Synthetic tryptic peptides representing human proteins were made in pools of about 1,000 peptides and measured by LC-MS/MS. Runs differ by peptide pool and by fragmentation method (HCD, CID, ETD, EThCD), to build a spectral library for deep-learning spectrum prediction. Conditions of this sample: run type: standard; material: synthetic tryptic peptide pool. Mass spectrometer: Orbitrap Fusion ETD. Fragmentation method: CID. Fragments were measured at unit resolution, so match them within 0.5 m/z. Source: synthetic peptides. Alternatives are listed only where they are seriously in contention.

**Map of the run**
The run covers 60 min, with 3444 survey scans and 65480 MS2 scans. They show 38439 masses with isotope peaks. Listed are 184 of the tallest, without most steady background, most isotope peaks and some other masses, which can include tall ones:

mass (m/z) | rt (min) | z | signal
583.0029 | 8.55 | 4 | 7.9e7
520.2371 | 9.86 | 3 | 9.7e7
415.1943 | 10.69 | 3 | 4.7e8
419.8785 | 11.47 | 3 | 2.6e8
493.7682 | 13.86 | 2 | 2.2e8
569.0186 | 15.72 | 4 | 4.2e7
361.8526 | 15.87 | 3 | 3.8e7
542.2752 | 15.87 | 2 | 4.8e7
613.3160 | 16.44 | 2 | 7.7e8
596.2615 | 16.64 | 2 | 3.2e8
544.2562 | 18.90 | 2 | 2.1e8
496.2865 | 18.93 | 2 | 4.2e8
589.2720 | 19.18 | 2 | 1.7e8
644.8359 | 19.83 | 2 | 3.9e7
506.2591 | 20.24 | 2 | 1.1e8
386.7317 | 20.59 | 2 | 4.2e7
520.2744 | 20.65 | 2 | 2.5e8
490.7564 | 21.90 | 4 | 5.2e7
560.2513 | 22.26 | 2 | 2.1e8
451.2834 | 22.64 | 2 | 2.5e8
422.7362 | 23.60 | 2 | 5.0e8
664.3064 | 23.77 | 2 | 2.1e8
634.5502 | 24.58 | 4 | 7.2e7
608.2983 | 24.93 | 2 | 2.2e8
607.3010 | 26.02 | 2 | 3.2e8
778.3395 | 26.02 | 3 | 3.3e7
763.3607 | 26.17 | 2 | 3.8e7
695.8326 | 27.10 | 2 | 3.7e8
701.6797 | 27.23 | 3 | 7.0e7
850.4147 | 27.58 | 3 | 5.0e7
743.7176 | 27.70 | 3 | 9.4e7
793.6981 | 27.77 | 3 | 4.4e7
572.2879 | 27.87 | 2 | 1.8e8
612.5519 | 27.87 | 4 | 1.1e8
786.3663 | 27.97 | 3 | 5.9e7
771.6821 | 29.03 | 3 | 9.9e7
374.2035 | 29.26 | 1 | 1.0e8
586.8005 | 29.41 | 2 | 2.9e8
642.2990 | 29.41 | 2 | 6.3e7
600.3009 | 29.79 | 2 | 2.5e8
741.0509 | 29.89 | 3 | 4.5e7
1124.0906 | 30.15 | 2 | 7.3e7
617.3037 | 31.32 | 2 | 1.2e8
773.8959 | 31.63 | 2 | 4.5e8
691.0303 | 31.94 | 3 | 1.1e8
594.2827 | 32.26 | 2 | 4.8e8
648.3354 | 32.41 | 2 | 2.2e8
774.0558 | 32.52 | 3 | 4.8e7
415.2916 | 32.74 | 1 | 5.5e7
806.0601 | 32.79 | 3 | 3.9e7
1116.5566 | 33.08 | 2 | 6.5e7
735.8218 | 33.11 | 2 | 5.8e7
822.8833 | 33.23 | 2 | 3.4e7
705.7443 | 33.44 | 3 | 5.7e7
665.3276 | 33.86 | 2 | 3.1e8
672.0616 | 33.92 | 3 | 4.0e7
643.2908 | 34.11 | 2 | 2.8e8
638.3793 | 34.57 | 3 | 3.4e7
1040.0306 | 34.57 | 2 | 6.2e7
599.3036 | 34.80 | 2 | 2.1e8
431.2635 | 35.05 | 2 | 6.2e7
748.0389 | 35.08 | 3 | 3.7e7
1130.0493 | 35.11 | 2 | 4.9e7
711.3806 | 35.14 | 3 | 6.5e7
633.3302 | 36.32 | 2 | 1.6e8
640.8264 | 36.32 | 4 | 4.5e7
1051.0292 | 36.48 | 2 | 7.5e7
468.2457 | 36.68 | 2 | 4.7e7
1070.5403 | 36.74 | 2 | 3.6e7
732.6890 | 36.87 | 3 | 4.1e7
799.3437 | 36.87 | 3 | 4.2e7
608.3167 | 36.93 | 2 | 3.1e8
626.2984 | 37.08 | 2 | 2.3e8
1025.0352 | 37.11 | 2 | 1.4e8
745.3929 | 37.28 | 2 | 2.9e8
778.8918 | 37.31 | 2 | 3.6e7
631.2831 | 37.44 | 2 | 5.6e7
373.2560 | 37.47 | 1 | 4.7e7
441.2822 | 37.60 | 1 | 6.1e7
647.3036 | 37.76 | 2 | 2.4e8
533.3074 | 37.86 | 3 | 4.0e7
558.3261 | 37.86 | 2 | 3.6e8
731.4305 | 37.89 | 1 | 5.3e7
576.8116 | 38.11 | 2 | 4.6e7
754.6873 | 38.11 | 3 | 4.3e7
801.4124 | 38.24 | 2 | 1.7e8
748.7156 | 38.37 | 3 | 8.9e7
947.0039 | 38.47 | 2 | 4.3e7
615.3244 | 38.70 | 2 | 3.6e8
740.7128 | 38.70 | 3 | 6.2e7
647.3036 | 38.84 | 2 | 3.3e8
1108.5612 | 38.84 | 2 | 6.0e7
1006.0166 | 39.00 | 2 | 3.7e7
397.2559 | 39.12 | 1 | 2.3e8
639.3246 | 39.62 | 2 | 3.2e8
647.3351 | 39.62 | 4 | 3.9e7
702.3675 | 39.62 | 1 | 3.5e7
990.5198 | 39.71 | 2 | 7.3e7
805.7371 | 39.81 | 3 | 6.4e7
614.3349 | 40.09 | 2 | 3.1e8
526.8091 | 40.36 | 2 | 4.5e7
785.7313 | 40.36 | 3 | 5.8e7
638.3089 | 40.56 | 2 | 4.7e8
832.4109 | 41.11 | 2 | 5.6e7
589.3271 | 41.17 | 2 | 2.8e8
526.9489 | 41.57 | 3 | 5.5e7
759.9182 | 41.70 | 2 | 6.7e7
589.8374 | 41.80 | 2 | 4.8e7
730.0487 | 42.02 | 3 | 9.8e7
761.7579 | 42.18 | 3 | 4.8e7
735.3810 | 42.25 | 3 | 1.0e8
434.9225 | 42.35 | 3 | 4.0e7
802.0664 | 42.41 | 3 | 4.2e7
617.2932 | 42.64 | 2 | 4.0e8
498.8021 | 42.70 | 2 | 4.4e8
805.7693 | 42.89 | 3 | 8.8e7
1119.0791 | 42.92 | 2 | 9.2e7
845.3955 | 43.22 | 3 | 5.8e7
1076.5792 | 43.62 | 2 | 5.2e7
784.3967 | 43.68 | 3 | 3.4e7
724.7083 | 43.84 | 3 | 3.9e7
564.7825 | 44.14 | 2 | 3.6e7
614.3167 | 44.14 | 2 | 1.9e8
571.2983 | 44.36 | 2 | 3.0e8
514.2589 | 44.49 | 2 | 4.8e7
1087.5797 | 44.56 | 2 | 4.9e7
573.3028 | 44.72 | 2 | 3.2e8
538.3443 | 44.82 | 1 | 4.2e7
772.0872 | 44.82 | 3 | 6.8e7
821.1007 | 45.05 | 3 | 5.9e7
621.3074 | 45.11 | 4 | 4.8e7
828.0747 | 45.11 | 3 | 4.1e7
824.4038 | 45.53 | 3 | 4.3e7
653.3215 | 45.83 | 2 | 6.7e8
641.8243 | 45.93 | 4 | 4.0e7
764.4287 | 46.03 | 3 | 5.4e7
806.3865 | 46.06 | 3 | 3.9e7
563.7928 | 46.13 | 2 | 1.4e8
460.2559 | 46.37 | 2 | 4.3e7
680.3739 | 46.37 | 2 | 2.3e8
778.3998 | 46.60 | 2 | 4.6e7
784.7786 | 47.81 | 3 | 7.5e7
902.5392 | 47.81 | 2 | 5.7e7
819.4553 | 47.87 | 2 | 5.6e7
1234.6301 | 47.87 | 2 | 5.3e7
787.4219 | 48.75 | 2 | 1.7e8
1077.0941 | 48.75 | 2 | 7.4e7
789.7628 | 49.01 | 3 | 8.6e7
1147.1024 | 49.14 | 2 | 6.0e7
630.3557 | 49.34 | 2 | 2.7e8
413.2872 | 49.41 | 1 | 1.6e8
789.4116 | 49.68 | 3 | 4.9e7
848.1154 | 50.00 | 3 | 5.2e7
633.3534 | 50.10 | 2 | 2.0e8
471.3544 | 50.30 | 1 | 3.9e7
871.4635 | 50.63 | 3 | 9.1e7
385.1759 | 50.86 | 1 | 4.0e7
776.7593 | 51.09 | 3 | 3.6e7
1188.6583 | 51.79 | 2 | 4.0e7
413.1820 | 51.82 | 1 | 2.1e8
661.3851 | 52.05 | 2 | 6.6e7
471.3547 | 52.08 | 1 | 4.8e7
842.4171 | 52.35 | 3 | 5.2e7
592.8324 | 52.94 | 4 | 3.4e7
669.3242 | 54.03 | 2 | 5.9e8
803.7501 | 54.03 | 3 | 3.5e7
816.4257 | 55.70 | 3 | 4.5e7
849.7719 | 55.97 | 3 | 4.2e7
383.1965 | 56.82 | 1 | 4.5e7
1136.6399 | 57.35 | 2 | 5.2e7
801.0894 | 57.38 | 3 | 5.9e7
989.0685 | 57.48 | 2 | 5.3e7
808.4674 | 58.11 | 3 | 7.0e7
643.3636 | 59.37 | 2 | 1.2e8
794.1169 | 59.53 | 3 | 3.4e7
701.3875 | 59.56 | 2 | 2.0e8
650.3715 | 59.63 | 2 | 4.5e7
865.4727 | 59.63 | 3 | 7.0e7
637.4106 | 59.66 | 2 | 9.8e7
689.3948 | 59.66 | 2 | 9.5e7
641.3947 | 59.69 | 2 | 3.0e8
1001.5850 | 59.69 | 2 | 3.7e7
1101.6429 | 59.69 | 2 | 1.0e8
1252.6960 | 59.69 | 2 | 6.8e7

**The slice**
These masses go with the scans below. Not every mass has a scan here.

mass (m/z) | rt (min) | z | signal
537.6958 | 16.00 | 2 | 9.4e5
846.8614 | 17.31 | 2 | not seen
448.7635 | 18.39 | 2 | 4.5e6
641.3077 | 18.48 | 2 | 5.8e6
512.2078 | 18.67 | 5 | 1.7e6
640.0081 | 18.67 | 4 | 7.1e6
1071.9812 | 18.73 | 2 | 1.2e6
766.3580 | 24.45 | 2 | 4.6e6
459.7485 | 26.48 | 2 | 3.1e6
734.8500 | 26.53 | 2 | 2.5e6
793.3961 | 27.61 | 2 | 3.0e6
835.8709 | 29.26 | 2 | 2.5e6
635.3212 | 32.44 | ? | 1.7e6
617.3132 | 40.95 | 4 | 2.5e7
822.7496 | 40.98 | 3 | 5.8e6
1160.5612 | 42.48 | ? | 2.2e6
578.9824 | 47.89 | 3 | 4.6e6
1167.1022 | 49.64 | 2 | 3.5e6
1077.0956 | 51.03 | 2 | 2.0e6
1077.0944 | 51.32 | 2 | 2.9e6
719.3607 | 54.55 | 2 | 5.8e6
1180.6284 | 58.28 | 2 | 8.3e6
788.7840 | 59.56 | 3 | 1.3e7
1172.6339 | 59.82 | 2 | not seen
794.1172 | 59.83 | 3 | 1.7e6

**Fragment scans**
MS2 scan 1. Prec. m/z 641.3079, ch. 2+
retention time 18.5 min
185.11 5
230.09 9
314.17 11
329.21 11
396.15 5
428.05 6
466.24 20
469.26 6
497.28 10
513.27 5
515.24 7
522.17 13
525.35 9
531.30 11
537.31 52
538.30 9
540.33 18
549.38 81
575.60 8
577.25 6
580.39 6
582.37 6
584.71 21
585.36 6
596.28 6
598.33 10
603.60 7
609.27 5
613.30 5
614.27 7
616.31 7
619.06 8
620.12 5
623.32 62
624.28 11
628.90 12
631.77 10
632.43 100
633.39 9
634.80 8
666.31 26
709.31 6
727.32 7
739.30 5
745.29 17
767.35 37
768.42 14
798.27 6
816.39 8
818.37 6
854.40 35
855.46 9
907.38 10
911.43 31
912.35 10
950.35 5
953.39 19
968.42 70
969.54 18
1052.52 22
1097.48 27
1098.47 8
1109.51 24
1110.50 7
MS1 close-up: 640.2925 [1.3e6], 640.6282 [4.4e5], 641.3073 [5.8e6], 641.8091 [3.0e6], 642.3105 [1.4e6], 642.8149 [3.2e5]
Leading candidate: LAEGGSTEAHVGPG
Probability: 99%
Ion assignments: 632.43 precursor-H2O++, 549.38 y12++, 968.42 y11, 537.31 y6, 767.35 y8, 854.40 y9, 911.43 y10, 1097.48 y12, 666.31 y7, 1109.51 b12, 1052.52 b11, 584.71 y13++, 466.24 y5, 953.39 b10, 540.33 y12-H2O++, 969.54 y11 M+1, 745.29 b8, 768.42 y8 M+1, 329.21 y4, 314.17 b3, 598.33 b7-H2O, 497.28 b6-H2O, 912.35 y10 M+1, 538.30 y6 M+1, 230.09 y3, 855.46 y9 M+1, 816.39 b9, 1098.47 y12 M+1, 727.32 b8-H2O, 515.24 b6, 1110.50 b12 M+1, 616.31 b7, 798.27 b9-H2O, 185.11 b2, 950.35 y11-H2O

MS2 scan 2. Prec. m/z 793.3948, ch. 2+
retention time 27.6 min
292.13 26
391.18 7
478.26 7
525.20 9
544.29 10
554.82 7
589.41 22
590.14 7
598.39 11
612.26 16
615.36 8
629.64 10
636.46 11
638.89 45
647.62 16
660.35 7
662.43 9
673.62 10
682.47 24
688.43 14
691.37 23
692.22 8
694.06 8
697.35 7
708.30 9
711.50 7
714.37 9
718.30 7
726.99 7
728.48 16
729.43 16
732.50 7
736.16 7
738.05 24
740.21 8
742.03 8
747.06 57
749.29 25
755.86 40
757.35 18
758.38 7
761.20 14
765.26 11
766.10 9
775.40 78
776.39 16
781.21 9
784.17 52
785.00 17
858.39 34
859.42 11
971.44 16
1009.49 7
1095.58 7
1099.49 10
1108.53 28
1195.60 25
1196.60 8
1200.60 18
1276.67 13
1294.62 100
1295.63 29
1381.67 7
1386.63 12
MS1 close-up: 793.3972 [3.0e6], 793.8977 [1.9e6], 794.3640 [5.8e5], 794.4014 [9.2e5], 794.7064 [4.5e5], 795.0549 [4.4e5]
Leading candidate: AQSVTQLGSHVSVSEG
Probability: 99%
Ion assignments: 1294.62 b13, 747.06 b15-H2O++, 784.17 precursor-H2O++, 638.89 b13-H2O++, 755.86 b15++, 858.39 y9, 1295.63 b13 M+1, 1108.53 b11, 292.13 y3, 1195.60 b12, 691.37 b14++, 1200.60 y12, 728.48 b7, 971.44 y10, 1276.67 b13-H2O, 1386.63 y14, 859.42 y9 M+1, 598.39 b12++ or b6-NH3, 1099.49 y11, 714.37 y7, 1196.60 b12 M+1, 694.06 y14++, 615.36 b6, 711.50 b7-NH3, 697.35 y7-NH3, 1381.67 b14, 1009.49 b10, 391.18 y4, 554.82 b11++, 478.26 y5

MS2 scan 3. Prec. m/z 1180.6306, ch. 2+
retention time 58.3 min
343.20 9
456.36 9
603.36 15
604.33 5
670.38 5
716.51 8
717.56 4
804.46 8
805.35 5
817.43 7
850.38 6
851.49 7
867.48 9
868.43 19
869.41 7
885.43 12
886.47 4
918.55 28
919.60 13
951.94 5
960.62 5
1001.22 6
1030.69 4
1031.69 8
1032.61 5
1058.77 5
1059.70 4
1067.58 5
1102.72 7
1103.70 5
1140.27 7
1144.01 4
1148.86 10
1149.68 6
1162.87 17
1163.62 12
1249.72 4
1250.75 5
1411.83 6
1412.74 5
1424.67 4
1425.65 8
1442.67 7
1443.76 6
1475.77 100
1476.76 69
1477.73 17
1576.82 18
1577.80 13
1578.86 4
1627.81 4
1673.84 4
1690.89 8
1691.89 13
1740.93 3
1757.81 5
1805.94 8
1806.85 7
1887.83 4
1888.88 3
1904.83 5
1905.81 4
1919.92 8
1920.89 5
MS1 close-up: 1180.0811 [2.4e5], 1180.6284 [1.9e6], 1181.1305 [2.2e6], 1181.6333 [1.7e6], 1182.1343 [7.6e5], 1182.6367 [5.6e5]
Leading candidate: LLDVNDNTPEM[Oxidation]AITTLFLPVK
Probability: 99%
Ion assignments: 1475.77 y13, 1476.76 y13 M+1, 918.55 y8, 868.43 b8-NH3, 1576.82 y14, 603.36 y5, 919.60 y8 M+1, 1577.80 y14 M+1, 885.43 b8, 343.20 y3, 456.36 y4, 867.48 b8-H2O, 1031.69 y9, 1425.65 b13-NH3, 1805.94 y16, 1690.89 y15, 716.51 y6, 1919.92 y17, 817.43 y7, 1102.72 y10, 869.41 b8-NH3 M+1, 1442.67 b13, 1806.85 y16 M+1, 1443.76 b13 M+1, 670.38 b6, 1904.83 b17, 1920.89 y17 M+1, 960.62 y17++, 604.33 y5 M+1, 1032.61 y9 M+1, 1103.70 y10 M+1, 1757.81 b16, 1067.58 y19++, 1627.81 b15-NH3, 1905.81 b17 M+1, 717.56 y6 M+1, 1887.83 b17-NH3, 886.47 b8 M+1, 1424.67 b13-H2O, 1249.72 y11, 1673.84 y15-NH3, 1888.88 b17-NH3 M+1, 1740.93 b16-NH3

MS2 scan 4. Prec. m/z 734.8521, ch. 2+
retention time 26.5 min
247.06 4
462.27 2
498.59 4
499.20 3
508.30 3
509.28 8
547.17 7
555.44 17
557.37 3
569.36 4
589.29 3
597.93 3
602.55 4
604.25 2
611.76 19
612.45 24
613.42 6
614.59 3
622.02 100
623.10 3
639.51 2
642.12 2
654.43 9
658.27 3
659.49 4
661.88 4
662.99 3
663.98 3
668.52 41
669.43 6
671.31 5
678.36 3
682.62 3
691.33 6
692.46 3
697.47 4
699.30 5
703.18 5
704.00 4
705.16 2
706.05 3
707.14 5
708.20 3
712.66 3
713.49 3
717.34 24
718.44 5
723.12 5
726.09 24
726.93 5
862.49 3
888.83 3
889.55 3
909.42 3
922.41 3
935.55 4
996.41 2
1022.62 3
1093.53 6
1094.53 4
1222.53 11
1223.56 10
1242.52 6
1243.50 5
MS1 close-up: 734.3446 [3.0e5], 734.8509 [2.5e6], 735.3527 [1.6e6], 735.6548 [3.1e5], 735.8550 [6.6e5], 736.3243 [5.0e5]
Leading candidate: LLPSANHSDSAELD
Probability: 99%
Ion assignments: 622.02 y12++, 668.52 b13++, 726.09 precursor-H2O++, 611.76 b12++, 1222.53 b12, 1223.56 b12 M+1, 1242.52 y12, 1093.53 b11, 1243.50 y12 M+1, 247.06 y2, 1094.53 b11 M+1, 935.55 b9, 1022.62 b10

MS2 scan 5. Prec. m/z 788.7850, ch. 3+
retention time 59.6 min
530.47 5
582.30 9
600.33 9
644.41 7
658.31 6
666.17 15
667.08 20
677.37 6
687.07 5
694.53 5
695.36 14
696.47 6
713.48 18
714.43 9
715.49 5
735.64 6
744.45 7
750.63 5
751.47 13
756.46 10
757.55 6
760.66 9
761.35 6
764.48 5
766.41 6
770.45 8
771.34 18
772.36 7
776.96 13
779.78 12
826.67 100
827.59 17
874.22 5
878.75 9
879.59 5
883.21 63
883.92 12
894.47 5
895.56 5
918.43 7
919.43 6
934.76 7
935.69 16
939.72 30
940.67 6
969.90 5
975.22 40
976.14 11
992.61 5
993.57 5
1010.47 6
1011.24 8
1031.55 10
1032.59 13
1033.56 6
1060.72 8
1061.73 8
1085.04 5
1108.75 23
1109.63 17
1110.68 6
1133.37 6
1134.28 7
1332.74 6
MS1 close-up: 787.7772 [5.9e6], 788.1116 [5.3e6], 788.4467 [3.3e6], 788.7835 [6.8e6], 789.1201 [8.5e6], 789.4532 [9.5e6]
Leading candidate: AATTAALLSPFLVPMLLEQIHK
Probability: 90%
Ion assignments: 826.67 y14++, 883.21 y15++, 975.22 y17++, 939.72 y16++, 1108.75 y9, 713.48 b8, 695.36 b8-H2O, 582.30 b7-H2O, 600.33 b7, 714.43 b8 M+1, 696.47 b8-H2O M+1, 993.57 y8-H2O

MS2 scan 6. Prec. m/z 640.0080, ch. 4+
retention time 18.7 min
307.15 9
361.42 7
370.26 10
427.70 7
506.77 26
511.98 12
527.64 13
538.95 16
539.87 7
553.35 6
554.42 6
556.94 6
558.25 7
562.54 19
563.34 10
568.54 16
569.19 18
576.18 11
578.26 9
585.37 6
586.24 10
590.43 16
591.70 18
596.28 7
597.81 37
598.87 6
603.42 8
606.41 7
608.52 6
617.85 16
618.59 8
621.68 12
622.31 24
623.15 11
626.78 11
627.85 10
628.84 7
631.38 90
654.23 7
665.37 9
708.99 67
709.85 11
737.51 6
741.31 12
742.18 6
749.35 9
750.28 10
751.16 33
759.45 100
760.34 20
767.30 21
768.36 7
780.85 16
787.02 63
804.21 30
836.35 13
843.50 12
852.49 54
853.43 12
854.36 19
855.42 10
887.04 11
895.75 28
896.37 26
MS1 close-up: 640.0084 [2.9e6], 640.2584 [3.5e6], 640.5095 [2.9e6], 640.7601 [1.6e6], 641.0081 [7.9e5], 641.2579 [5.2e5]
Leading candidate: AQHDDSLSWTSC[Carbamidomethyl]DHHESQEC[Carbamidomethyl]K
Probability: 99%
Ion assignments: 759.45 y12++, 708.99 y11++, 787.02 y19+++, 852.49 y13++, 597.81 y14+++, 751.16 b19+++, 895.75 y14++, 767.30 b7, 854.36 b8, 836.35 b8-H2O, 855.42 b8 M+1, 750.28 b7-NH3 or y12-H2O++, 665.37 y10++ or b17+++, 749.35 b7-H2O, 307.15 y2, 768.36 b7 M+1, 654.23 b6, 427.70 b8++, 585.37 y9++

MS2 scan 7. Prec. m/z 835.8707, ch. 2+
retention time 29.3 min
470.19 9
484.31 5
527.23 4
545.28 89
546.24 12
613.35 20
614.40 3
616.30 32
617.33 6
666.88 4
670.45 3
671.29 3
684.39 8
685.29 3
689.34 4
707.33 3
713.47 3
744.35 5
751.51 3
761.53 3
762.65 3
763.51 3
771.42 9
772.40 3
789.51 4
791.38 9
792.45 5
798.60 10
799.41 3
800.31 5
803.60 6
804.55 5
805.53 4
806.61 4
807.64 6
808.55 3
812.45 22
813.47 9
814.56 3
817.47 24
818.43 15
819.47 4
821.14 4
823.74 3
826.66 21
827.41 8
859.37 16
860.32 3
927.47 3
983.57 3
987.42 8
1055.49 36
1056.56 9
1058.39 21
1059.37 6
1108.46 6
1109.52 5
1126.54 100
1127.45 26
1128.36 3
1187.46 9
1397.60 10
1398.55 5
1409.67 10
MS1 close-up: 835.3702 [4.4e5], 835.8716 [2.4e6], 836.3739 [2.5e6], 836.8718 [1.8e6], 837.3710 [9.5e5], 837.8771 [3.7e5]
Leading candidate: MAAPLEAQDQAPGEGEG
Probability: 99%
Ion assignments: 1126.54 b11, 545.28 y6, 1055.49 b10, 616.30 y7, 1127.45 b11 M+1, 812.45 b8, 1058.39 y11, 826.66 precursor-H2O++, 613.35 b6, 859.37 y9, 546.24 y6 M+1, 1397.60 y14, 1409.67 b14, 813.47 b8 M+1, 1056.56 b10 M+1, 1187.46 y12, 987.42 y10, 684.39 b7, 1108.46 b11-H2O, 1059.37 y11 M+1, 617.33 y7 M+1, 1398.55 y14 M+1, 744.35 y8, 484.31 b5, 527.23 y6-H2O, 685.29 b7 M+1, 614.40 b6 M+1, 927.47 b9, 860.32 y9 M+1

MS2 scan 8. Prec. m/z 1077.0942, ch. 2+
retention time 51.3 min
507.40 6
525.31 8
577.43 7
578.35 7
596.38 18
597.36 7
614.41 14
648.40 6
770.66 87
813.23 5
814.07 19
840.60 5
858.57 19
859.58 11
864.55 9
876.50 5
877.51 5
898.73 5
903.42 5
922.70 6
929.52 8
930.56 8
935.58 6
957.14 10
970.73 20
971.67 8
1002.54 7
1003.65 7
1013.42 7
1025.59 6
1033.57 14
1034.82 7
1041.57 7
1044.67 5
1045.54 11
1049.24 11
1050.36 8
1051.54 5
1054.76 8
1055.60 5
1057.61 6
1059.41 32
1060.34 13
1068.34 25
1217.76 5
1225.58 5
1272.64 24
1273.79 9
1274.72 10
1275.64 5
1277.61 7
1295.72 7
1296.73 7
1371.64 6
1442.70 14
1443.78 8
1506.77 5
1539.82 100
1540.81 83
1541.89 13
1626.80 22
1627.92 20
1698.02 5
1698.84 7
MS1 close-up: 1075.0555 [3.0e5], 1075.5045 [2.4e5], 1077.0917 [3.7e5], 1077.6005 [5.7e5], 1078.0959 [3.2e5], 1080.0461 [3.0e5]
Leading candidate: LVATAASPPAGC[Carbamidomethyl]QAPIAFLGLK
Probability: 99%
Ion assignments: 1539.82 y15, 770.66 y15++, 1540.81 y15 M+1, 1068.34 precursor-H2O++, 1626.80 y16, 1627.92 y16 M+1, 814.07 y16++, 858.57 y8, 596.38 b7-H2O, 614.41 b7, 1442.70 y14, 859.58 y8 M+1, 1274.72 y12, 1443.78 y14 M+1, 929.52 y9, 1296.73 b14 M+1, 1295.72 b14, 1277.61 b14-H2O, 577.43 y5, 648.40 y6, 1057.61 y10, 935.58 y19++, 1275.64 y12 M+1, 1217.76 y11, 1698.02 y17

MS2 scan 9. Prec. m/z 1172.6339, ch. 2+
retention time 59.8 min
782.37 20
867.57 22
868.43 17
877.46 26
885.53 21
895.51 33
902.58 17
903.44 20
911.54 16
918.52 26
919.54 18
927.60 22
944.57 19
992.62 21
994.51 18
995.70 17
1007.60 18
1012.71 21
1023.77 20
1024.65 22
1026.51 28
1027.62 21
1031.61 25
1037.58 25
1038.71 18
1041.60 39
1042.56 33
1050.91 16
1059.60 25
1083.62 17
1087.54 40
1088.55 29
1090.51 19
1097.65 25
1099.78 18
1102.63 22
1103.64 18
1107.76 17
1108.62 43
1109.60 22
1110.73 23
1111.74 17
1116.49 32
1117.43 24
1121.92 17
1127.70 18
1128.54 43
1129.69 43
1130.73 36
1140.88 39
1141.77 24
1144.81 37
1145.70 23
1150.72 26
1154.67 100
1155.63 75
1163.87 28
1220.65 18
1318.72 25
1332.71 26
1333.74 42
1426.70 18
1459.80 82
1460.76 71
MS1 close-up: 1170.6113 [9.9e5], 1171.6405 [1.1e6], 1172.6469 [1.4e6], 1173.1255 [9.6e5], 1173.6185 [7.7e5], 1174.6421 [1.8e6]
Relative to scan 3, this peptide measures about 15.99 Da lighter. The peaks in common include that scan's b8, y8, y9 and y10. Shifted by that mass, divided by the ion's charge: that scan's b13 to 1426.70, y13 to 1459.80, y19++ to 1059.60.
Leading candidate: LLDVNDNTPEMAITTLFLPVK
Probability: 90%
Ion assignments: 1459.80 y13, 1460.76 y13 M+1, 895.51 y16++, 1116.49 y20++, 1163.87 precursor-H2O++, 918.52 y8, 1059.60 y19++, 1031.61 y9, 867.57 b8-H2O, 1102.63 y10, 885.53 b8, 1103.64 y10 M+1, 919.54 y8 M+1, 1426.70 b13

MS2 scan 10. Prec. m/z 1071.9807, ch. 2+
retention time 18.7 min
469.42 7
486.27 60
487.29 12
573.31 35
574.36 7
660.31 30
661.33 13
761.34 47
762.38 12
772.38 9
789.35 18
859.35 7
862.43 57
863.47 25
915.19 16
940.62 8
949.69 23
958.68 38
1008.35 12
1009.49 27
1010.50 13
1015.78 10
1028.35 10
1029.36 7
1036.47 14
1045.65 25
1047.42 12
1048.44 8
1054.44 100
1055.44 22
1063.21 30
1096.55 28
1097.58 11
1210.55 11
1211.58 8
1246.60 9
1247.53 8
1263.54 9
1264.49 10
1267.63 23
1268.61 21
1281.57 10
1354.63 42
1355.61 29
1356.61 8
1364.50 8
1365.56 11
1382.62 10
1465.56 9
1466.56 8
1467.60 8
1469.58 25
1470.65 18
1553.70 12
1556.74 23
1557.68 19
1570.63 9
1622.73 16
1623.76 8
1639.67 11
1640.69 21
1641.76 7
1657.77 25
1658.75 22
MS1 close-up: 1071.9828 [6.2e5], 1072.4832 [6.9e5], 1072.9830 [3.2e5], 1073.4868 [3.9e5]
Leading candidate: LNSGNTSDSGNSFTTSSPQNK
Probability: 99%
Ion assignments: 486.27 y4 or b5, 862.43 y8, 761.34 y7, 1354.63 y13, 958.68 y19++, 573.31 y5, 1063.21 precursor-H2O++, 660.31 y6, 1355.61 y13 M+1, 1096.55 y10, 1009.49 y9, 1657.77 y16, 1469.58 y14, 863.47 y8 M+1, 1267.63 y12, 1556.74 y15, 1658.75 y16 M+1, 1268.61 y12 M+1, 1640.69 b17-NH3 or y16-NH3, 1557.68 y15 M+1, 789.35 b8, 1470.65 y14 M+1, 915.19 y18++, 661.33 y6 M+1, 1010.50 y9 M+1, 1553.70 b16-NH3, 762.38 y7 M+1, 1047.42 b11, 1639.67 b17-H2O, 1097.58 y10 M+1, 1365.56 b14-NH3, 1210.55 y11, 1264.49 b13-NH3, 1281.57 b13, 1382.62 b14, 1263.54 b13-H2O, 1570.63 b16, 772.38 b8-NH3, 1465.56 b15-H2O, 1048.44 b11 M+1, 1211.58 y11 M+1, 1364.50 b14-H2O, 859.35 b9-NH3, 574.36 y5 M+1

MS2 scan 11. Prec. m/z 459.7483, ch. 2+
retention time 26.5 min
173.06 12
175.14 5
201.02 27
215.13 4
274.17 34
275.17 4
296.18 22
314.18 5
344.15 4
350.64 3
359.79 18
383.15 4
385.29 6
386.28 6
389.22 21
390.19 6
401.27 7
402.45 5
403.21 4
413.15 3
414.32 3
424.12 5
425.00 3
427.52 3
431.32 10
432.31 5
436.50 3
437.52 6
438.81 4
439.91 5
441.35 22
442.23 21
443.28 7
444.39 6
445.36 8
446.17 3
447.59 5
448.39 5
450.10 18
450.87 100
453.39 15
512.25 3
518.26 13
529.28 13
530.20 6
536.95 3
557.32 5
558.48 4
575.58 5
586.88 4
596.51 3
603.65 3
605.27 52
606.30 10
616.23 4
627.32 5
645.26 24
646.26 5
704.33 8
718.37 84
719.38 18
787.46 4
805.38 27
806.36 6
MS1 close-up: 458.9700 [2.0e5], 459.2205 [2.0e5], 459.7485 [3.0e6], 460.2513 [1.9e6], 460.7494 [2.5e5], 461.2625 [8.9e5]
Leading candidate: ISLSEDVR
Probability: 99%
Ion assignments: 450.87 precursor-H2O++, 718.37 y6, 605.27 y5, 274.17 y2, 805.38 y7, 201.02 b2, 645.26 b6, 296.18 b3-H2O, 389.22 y3, 719.38 y6 M+1, 359.79 y6++, 518.26 y4, 173.06 a2, 606.30 y5 M+1, 401.27 b4, 390.19 y3 M+1, 806.36 y7 M+1, 175.14 y1, 646.26 b6 M+1, 627.32 b6-H2O, 314.18 b3, 383.15 b4-H2O, 787.46 y7-H2O, 512.25 b5-H2O

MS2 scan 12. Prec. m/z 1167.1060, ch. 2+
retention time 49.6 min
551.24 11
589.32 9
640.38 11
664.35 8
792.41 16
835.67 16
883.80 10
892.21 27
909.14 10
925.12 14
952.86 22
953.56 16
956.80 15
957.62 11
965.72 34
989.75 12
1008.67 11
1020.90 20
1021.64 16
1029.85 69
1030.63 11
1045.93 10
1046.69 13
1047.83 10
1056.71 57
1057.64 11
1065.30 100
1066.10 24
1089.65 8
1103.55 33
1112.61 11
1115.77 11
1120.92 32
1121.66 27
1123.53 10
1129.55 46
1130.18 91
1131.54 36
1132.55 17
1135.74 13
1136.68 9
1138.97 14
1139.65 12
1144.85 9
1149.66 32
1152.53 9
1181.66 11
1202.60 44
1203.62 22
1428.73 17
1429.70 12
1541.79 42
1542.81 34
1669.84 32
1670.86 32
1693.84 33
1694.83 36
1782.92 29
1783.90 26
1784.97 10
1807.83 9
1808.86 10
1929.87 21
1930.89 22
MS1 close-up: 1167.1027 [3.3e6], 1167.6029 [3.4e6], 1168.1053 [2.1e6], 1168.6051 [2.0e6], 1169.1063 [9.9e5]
Leading candidate: NQLGLNPQSHLPELQLFQAEG
Probability: 90%
Ion assignments: 1065.30 b19++, 1129.55 b20++, 1202.60 b11, 1541.79 b14, 1131.54 y10, 1694.83 y15 M+1, 965.72 b17++, 1542.81 b14 M+1, 1693.84 y15, 1670.86 b15 M+1, 1669.84 b15, 1782.92 b16, 1783.90 b16 M+1, 1203.62 b11 M+1, 1930.89 b17 M+1, 1929.87 b17, 1132.55 y10 M+1, 1428.73 b13, 792.41 y7, 989.75 y18++, 1429.70 b13 M+1, 551.24 y5, 640.38 b6, 1808.86 y16 M+1, 1045.93 y19++, 1807.83 y16, 1089.65 b10, 664.35 y6

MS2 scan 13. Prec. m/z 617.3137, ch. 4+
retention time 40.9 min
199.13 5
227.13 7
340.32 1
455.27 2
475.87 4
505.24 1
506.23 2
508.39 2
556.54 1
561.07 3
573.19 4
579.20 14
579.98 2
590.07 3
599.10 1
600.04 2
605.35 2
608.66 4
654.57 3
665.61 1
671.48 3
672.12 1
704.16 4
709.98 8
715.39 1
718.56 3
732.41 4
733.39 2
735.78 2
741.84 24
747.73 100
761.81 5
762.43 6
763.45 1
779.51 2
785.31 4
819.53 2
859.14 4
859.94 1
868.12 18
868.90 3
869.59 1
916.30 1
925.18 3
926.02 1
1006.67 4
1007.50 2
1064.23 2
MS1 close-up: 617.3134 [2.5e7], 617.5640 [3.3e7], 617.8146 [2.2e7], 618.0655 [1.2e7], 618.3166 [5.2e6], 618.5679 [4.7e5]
Leading candidate: LLIDYNPDSQELDFRHYSIK
Probability: 99%
Ion assignments: 747.73 y18+++, 741.84 y18-NH3+++ or y18-H2O+++, 868.12 y14++, 579.20 y14+++, 709.98 y17+++ or y11-NH3++, 227.13 b2, 761.81 y12++, 199.13 a2, 1006.67 y16++, 859.14 y14-H2O++, 475.87 y7++, 732.41 b6, 671.48 y16+++, 925.18 y15++, 654.57 y10++, 590.07 y9++, 718.56 y11++, 733.39 b6 M+1

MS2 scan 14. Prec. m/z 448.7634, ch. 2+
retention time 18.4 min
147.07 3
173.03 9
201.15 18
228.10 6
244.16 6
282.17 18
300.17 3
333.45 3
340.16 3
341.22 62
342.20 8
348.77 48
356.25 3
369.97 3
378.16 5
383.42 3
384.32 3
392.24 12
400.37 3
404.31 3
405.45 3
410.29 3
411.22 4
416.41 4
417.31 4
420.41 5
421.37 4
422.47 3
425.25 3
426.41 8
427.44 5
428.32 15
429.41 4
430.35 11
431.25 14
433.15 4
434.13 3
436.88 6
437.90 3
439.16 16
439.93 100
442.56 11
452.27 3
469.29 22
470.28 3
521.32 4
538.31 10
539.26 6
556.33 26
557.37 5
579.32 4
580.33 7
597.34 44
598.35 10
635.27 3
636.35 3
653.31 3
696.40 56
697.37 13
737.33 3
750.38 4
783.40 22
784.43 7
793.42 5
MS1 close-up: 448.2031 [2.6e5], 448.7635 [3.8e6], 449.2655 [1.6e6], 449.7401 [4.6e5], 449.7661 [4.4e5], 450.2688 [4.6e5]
Leading candidate: LSVQQPPK
Probability: 99%
Ion assignments: 439.93 precursor-H2O++, 341.22 y3, 696.40 y6, 348.77 y6++, 597.34 y5, 556.33 b5, 783.40 y7, 469.29 y4, 282.17 b3-H2O, 201.15 b2, 428.32 b4, 697.37 y6 M+1, 392.24 y7++, 538.31 b5-H2O, 598.35 y5 M+1, 173.03 a2, 580.33 y5-NH3, 784.43 y7 M+1, 244.16 y2, 557.37 b5 M+1, 429.41 b4 M+1, 579.32 y5-H2O, 411.22 b4-NH3, 750.38 b7, 653.31 b6, 300.17 b3, 410.29 b4-H2O, 470.28 y4 M+1, 635.27 b6-H2O, 147.07 y1, 452.27 y4-NH3

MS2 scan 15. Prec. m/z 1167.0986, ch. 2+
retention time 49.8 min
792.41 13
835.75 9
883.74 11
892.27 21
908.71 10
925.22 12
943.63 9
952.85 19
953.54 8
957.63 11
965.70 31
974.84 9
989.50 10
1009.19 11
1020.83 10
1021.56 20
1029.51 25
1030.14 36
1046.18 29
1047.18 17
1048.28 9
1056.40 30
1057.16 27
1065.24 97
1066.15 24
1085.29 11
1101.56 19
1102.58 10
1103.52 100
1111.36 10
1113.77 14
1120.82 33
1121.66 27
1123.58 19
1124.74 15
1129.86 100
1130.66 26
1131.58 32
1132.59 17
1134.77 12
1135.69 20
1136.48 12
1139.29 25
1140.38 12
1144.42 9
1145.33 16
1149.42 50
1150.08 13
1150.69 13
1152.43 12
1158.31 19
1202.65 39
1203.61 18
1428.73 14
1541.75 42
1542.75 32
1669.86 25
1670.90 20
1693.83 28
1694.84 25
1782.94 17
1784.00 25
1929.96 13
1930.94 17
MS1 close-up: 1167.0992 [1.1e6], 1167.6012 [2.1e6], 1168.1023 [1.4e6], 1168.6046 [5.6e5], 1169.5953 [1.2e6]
Same precursor as scan 12 and at about the same time. Shared peaks include scan 12's b17++, b19++, b20++, y7, y10, y15, y18++ and y19++.
Leading candidate: NQLGLNPQSHLPELQLFQAEG
Probability: 99%
Ion assignments: 1129.86 b20++, 1065.24 b19++, 1541.75 b14, 1202.65 b11, 1131.58 y10, 1542.75 b14 M+1, 965.70 b17++, 1046.18 y19++, 1693.83 y15, 1669.86 b15, 1694.84 y15 M+1, 1670.90 b15 M+1, 1158.31 precursor-H2O++, 1203.61 b11 M+1, 1782.94 b16, 1930.94 b17 M+1, 1132.59 y10 M+1, 1428.73 b13, 792.41 y7, 1929.96 b17, 989.50 y18++

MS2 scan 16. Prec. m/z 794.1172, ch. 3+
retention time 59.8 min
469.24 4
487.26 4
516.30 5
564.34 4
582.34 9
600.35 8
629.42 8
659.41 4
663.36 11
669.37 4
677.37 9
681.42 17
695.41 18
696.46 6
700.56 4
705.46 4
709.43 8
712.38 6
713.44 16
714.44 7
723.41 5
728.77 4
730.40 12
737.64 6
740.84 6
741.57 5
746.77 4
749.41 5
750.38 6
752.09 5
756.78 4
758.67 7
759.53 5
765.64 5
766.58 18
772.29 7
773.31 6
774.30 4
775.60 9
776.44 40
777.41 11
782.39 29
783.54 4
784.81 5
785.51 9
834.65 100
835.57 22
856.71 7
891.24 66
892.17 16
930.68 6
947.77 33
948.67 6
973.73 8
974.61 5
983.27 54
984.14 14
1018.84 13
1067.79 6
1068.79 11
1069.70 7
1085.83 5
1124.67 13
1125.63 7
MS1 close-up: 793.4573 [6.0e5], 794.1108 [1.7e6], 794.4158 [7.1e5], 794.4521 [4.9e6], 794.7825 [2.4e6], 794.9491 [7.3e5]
Against scan 5, the neutral mass is about 16.00 Da heavier. The peaks in common include that scan's b7 and b8. Shifted by that mass, divided by the ion's charge: scan 5's y9 to 1124.67, y14++ to 834.65, y15++ to 891.24, y16++ to 947.77, y17++ to 983.27.
Leading candidate: AATTAALLSPFLVPM[Oxidation]LLEQIHK
Probability: 90%
Ion assignments: 834.65 y14++, 891.24 y15++, 983.27 y17++, 947.77 y16++, 695.41 b8-H2O, 713.44 b8, 1124.67 y9, 1018.84 y18++, 677.37 b14++, 582.34 b7-H2O, 600.35 b7, 1125.63 y9 M+1, 714.44 b8 M+1, 696.46 b8-H2O M+1, 749.41 y6-H2O, 487.26 b6, 469.24 b6-H2O

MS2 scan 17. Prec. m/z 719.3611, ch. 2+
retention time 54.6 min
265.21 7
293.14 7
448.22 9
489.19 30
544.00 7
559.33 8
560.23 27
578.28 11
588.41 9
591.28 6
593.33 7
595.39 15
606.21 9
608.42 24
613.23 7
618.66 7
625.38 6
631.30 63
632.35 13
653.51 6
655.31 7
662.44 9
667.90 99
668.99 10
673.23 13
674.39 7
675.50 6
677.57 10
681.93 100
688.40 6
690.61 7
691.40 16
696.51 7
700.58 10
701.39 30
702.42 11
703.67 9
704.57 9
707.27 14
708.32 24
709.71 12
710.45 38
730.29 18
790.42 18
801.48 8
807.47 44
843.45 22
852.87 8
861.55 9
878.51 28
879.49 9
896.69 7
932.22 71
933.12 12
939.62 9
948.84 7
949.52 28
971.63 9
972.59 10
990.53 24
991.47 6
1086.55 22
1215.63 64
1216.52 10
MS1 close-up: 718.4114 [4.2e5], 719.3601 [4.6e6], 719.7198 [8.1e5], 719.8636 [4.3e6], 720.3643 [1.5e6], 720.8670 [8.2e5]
Leading candidate: GYNLFLVAAHEFG
Probability: 99%
Ion assignments: 681.93 b12++ or y12-H2O++, 1215.63 b11, 631.30 y6, 807.47 b7, 710.45 precursor-H2O++, 489.19 y4, 878.51 b8, 949.52 b9, 560.23 y5, 608.42 b11++, 990.53 y9, 708.32 b6, 843.45 y8, 1086.55 b10, 730.29 y7, 790.42 b7-NH3, 691.40 b6-NH3, 595.39 b5, 632.35 y6 M+1, 578.28 b5-NH3, 1216.52 b11 M+1, 861.55 b8-NH3, 448.22 b4, 879.49 b8 M+1, 613.23 y6-H2O, 991.47 y9 M+1

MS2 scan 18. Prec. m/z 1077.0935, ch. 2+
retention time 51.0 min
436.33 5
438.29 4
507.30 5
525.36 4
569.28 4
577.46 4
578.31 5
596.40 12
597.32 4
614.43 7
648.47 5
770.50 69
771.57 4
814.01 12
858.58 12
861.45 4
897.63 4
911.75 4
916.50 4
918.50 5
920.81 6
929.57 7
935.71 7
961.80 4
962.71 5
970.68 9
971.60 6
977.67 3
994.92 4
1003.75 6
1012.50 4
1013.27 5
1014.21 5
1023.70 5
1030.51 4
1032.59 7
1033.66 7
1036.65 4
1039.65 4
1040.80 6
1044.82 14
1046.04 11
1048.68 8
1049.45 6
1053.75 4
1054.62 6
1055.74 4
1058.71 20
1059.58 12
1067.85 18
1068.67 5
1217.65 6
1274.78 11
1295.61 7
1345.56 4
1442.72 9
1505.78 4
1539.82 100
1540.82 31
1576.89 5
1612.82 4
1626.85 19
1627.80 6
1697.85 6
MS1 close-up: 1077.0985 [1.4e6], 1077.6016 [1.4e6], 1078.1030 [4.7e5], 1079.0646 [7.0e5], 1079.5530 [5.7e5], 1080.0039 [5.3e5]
Same precursor as scan 8 and at about the same time. Shared peaks include that scan's y11, y12, y14, y15, y15++, y16, y16++ and y17.
Leading candidate: LVATAASPPAGC[Carbamidomethyl]QAPIAFLGLK
Probability: 99%
Ion assignments: 1539.82 y15, 770.50 y15++, 1540.82 y15 M+1, 1626.85 y16, 1067.85 precursor-H2O++, 596.40 b7-H2O, 814.01 y16++, 858.58 y8, 1274.78 y12, 1442.72 y14, 1295.61 b14, 614.43 b7, 929.57 y9, 1627.80 y16 M+1, 1697.85 y17, 1217.65 y11, 648.47 y6, 918.50 b11-H2O, 1576.89 b17, 1505.78 b16, 577.46 y5, 861.45 b10-H2O, 438.29 b5-H2O, 1039.65 y10-H2O

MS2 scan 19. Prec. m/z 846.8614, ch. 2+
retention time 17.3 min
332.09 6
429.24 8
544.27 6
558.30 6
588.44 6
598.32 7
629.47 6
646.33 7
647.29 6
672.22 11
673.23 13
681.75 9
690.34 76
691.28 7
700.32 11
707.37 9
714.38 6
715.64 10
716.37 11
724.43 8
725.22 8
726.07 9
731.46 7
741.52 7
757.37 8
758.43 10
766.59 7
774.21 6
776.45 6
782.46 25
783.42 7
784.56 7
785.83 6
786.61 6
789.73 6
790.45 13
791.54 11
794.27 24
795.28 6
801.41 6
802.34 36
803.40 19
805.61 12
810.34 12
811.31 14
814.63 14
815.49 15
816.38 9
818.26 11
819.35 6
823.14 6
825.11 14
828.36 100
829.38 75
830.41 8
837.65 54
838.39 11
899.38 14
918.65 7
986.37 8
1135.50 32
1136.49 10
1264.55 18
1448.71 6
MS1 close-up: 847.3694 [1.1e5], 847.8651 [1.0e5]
Leading candidate: YSRHYSPEDEPSPE
Probability: 99%
Ion assignments: 690.34 b5-NH3, 837.65 precursor-H2O++, 802.34 y7, 1135.50 b9, 794.27 b6, 803.40 y7 M+1, 1264.55 b10, 899.38 y8, 673.23 y6, 1136.49 b9 M+1, 707.37 b5, 429.24 y4, 986.37 y9, 691.28 b5-NH3 M+1, 558.30 y5, 332.09 y3, 544.27 b4, 795.28 b6 M+1, 1448.71 b12, 776.45 b6-H2O

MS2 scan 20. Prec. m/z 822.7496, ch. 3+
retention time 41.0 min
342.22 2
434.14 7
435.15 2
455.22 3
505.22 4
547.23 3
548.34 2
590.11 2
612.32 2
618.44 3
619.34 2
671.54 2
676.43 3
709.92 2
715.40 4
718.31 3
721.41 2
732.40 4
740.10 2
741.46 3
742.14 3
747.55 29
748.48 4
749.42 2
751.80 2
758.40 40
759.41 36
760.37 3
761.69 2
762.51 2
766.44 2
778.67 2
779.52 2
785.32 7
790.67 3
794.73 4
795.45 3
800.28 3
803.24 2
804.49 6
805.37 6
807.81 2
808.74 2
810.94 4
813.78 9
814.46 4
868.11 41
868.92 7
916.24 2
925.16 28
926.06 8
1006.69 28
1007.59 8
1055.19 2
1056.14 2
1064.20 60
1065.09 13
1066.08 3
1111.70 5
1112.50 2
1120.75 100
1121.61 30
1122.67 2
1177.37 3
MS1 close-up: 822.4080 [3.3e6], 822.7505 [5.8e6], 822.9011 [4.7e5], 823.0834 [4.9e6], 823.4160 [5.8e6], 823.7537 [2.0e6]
Same neutral mass as scan 13, in a different charge state and at about the same time. The peaks in common include that scan's b6, y14++, y15++, y16++ and y18+++.
Leading candidate: LLIDYNPDSQELDFRHYSIK
Probability: 99%
Ion assignments: 1120.75 y18++, 1064.20 y17++, 868.11 y14++, 758.40 b13++, 747.55 y18+++, 1006.69 y16++, 925.16 y15++, 732.40 b6, 715.40 b6-NH3, 455.22 b4, 618.44 b5

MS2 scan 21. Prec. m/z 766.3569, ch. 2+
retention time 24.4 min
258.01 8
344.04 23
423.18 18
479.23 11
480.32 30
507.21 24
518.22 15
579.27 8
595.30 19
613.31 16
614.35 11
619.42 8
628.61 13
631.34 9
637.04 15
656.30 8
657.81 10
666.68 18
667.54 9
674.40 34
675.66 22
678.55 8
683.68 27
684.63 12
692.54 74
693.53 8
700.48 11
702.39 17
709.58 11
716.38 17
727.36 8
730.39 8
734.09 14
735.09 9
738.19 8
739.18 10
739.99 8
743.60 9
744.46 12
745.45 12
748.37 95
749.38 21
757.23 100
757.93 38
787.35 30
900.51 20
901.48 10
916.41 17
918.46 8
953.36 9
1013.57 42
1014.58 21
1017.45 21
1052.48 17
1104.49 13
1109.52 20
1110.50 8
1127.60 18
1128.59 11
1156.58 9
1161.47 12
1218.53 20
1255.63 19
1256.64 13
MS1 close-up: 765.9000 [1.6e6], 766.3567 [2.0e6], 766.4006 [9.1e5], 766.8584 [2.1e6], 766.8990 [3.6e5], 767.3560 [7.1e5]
Relative to scan 1, this peptide measures about 250.10 Da heavier. The peaks in common include that scan's b8, b10, b11 and b12. Shifted by that mass: that scan's y3 to 480.32 (y5 here), y4 to 579.27 (y6 here), y5 to 716.38 (y7 here), y6 to 787.35 (y8 here), y7 to 916.41 (y9 here).
Leading candidate: LAEGGSTEAHVGPGSY
Probability: 99%
Ion assignments: 757.23 precursor-H2O++, 674.40 y14++, 787.35 y8, 480.32 y5, 1017.45 y10, 1218.53 y13, 1109.52 b12, 423.18 y4, 916.41 y9, 716.38 y7, 1052.48 b11, 1104.49 y11, 745.45 b8, 1161.47 y12, 953.36 b10, 579.27 y6, 727.36 b8-H2O, 1110.50 b12 M+1

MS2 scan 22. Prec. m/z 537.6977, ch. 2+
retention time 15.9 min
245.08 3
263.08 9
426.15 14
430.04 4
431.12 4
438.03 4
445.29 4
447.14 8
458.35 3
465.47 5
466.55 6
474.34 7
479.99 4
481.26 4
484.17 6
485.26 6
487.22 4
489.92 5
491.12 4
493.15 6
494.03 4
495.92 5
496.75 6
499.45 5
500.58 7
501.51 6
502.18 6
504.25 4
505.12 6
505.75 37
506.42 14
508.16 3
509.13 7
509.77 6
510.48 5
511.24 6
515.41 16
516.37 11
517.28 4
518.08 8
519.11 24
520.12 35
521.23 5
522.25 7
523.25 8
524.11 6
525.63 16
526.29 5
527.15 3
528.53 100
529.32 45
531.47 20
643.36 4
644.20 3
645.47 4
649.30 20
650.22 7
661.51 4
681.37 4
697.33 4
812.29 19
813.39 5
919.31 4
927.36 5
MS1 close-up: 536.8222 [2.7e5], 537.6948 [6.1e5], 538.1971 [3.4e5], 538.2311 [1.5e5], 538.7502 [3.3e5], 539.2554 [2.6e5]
Leading candidate: M[Oxidation]DYDSYQH
Probability: 99%
Ion assignments: 528.53 precursor-H2O++, 649.30 y5, 812.29 y6, 426.15 b3, 263.08 b2, 523.25 b4-H2O, 447.14 y3, 650.22 y5 M+1, 813.39 y6 M+1, 927.36 y7, 919.31 b7, 245.08 b2-H2O

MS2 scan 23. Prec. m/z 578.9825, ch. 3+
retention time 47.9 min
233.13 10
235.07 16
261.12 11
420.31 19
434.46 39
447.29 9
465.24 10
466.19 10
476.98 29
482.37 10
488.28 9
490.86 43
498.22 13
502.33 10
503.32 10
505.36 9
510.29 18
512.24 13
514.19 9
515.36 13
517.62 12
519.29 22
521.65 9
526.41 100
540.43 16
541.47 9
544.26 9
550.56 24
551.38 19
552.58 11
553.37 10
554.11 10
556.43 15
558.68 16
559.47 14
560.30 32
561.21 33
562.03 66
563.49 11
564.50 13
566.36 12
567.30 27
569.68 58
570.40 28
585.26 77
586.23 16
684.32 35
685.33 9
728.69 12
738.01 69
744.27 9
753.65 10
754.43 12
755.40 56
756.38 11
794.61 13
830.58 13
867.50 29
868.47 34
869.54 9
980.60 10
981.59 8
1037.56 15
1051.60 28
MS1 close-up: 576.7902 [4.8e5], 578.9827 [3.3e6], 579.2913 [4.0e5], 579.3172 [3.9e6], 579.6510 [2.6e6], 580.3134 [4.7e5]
Leading candidate: FLENHLLLAVPHFGAG
Probability: 99%
Ion assignments: 526.41 b9++, 585.26 y6, 738.01 y14++, 755.40 y8, 490.86 b8++, 434.46 b7++ or y9++, 684.32 y7, 868.47 y9, 867.50 b7, 1051.60 b9, 586.23 y6 M+1, 830.58 b15++, 794.61 y15++, 754.43 b6, 756.38 y8 M+1, 261.12 b2, 233.13 a2, 980.60 b8, 869.54 y9 M+1, 685.33 y7 M+1, 488.28 y5

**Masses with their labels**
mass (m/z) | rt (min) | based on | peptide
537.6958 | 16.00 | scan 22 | M[Oxidation]DYDSYQH
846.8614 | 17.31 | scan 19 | YSRHYSPEDEPSPE
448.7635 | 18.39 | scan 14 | LSVQQPPK
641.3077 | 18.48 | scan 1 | LAEGGSTEAHVGPG
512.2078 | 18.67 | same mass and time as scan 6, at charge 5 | AQHDDSLSWTSC[Carbamidomethyl]DHHESQEC[Carbamidomethyl]K
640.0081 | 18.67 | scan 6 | AQHDDSLSWTSC[Carbamidomethyl]DHHESQEC[Carbamidomethyl]K
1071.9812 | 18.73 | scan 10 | LNSGNTSDSGNSFTTSSPQNK
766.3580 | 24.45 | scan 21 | LAEGGSTEAHVGPGSY
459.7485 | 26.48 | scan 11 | ISLSEDVR
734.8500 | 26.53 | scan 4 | LLPSANHSDSAELD
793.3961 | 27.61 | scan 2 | AQSVTQLGSHVSVSEG
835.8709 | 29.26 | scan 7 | MAAPLEAQDQAPGEGEG
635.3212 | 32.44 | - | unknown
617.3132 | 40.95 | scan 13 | LLIDYNPDSQELDFRHYSIK
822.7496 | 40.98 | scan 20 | LLIDYNPDSQELDFRHYSIK
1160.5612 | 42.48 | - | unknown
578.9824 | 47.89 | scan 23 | FLENHLLLAVPHFGAG
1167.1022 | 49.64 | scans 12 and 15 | NQLGLNPQSHLPELQLFQAEG
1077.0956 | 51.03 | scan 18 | LVATAASPPAGC[Carbamidomethyl]QAPIAFLGLK
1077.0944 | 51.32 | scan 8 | LVATAASPPAGC[Carbamidomethyl]QAPIAFLGLK
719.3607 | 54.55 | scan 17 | GYNLFLVAAHEFG
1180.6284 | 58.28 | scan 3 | LLDVNDNTPEM[Oxidation]AITTLFLPVK
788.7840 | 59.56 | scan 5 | AATTAALLSPFLVPMLLEQIHK
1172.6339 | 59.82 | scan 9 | LLDVNDNTPEMAITTLFLPVK
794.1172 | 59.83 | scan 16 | AATTAALLSPFLVPM[Oxidation]LLEQIHK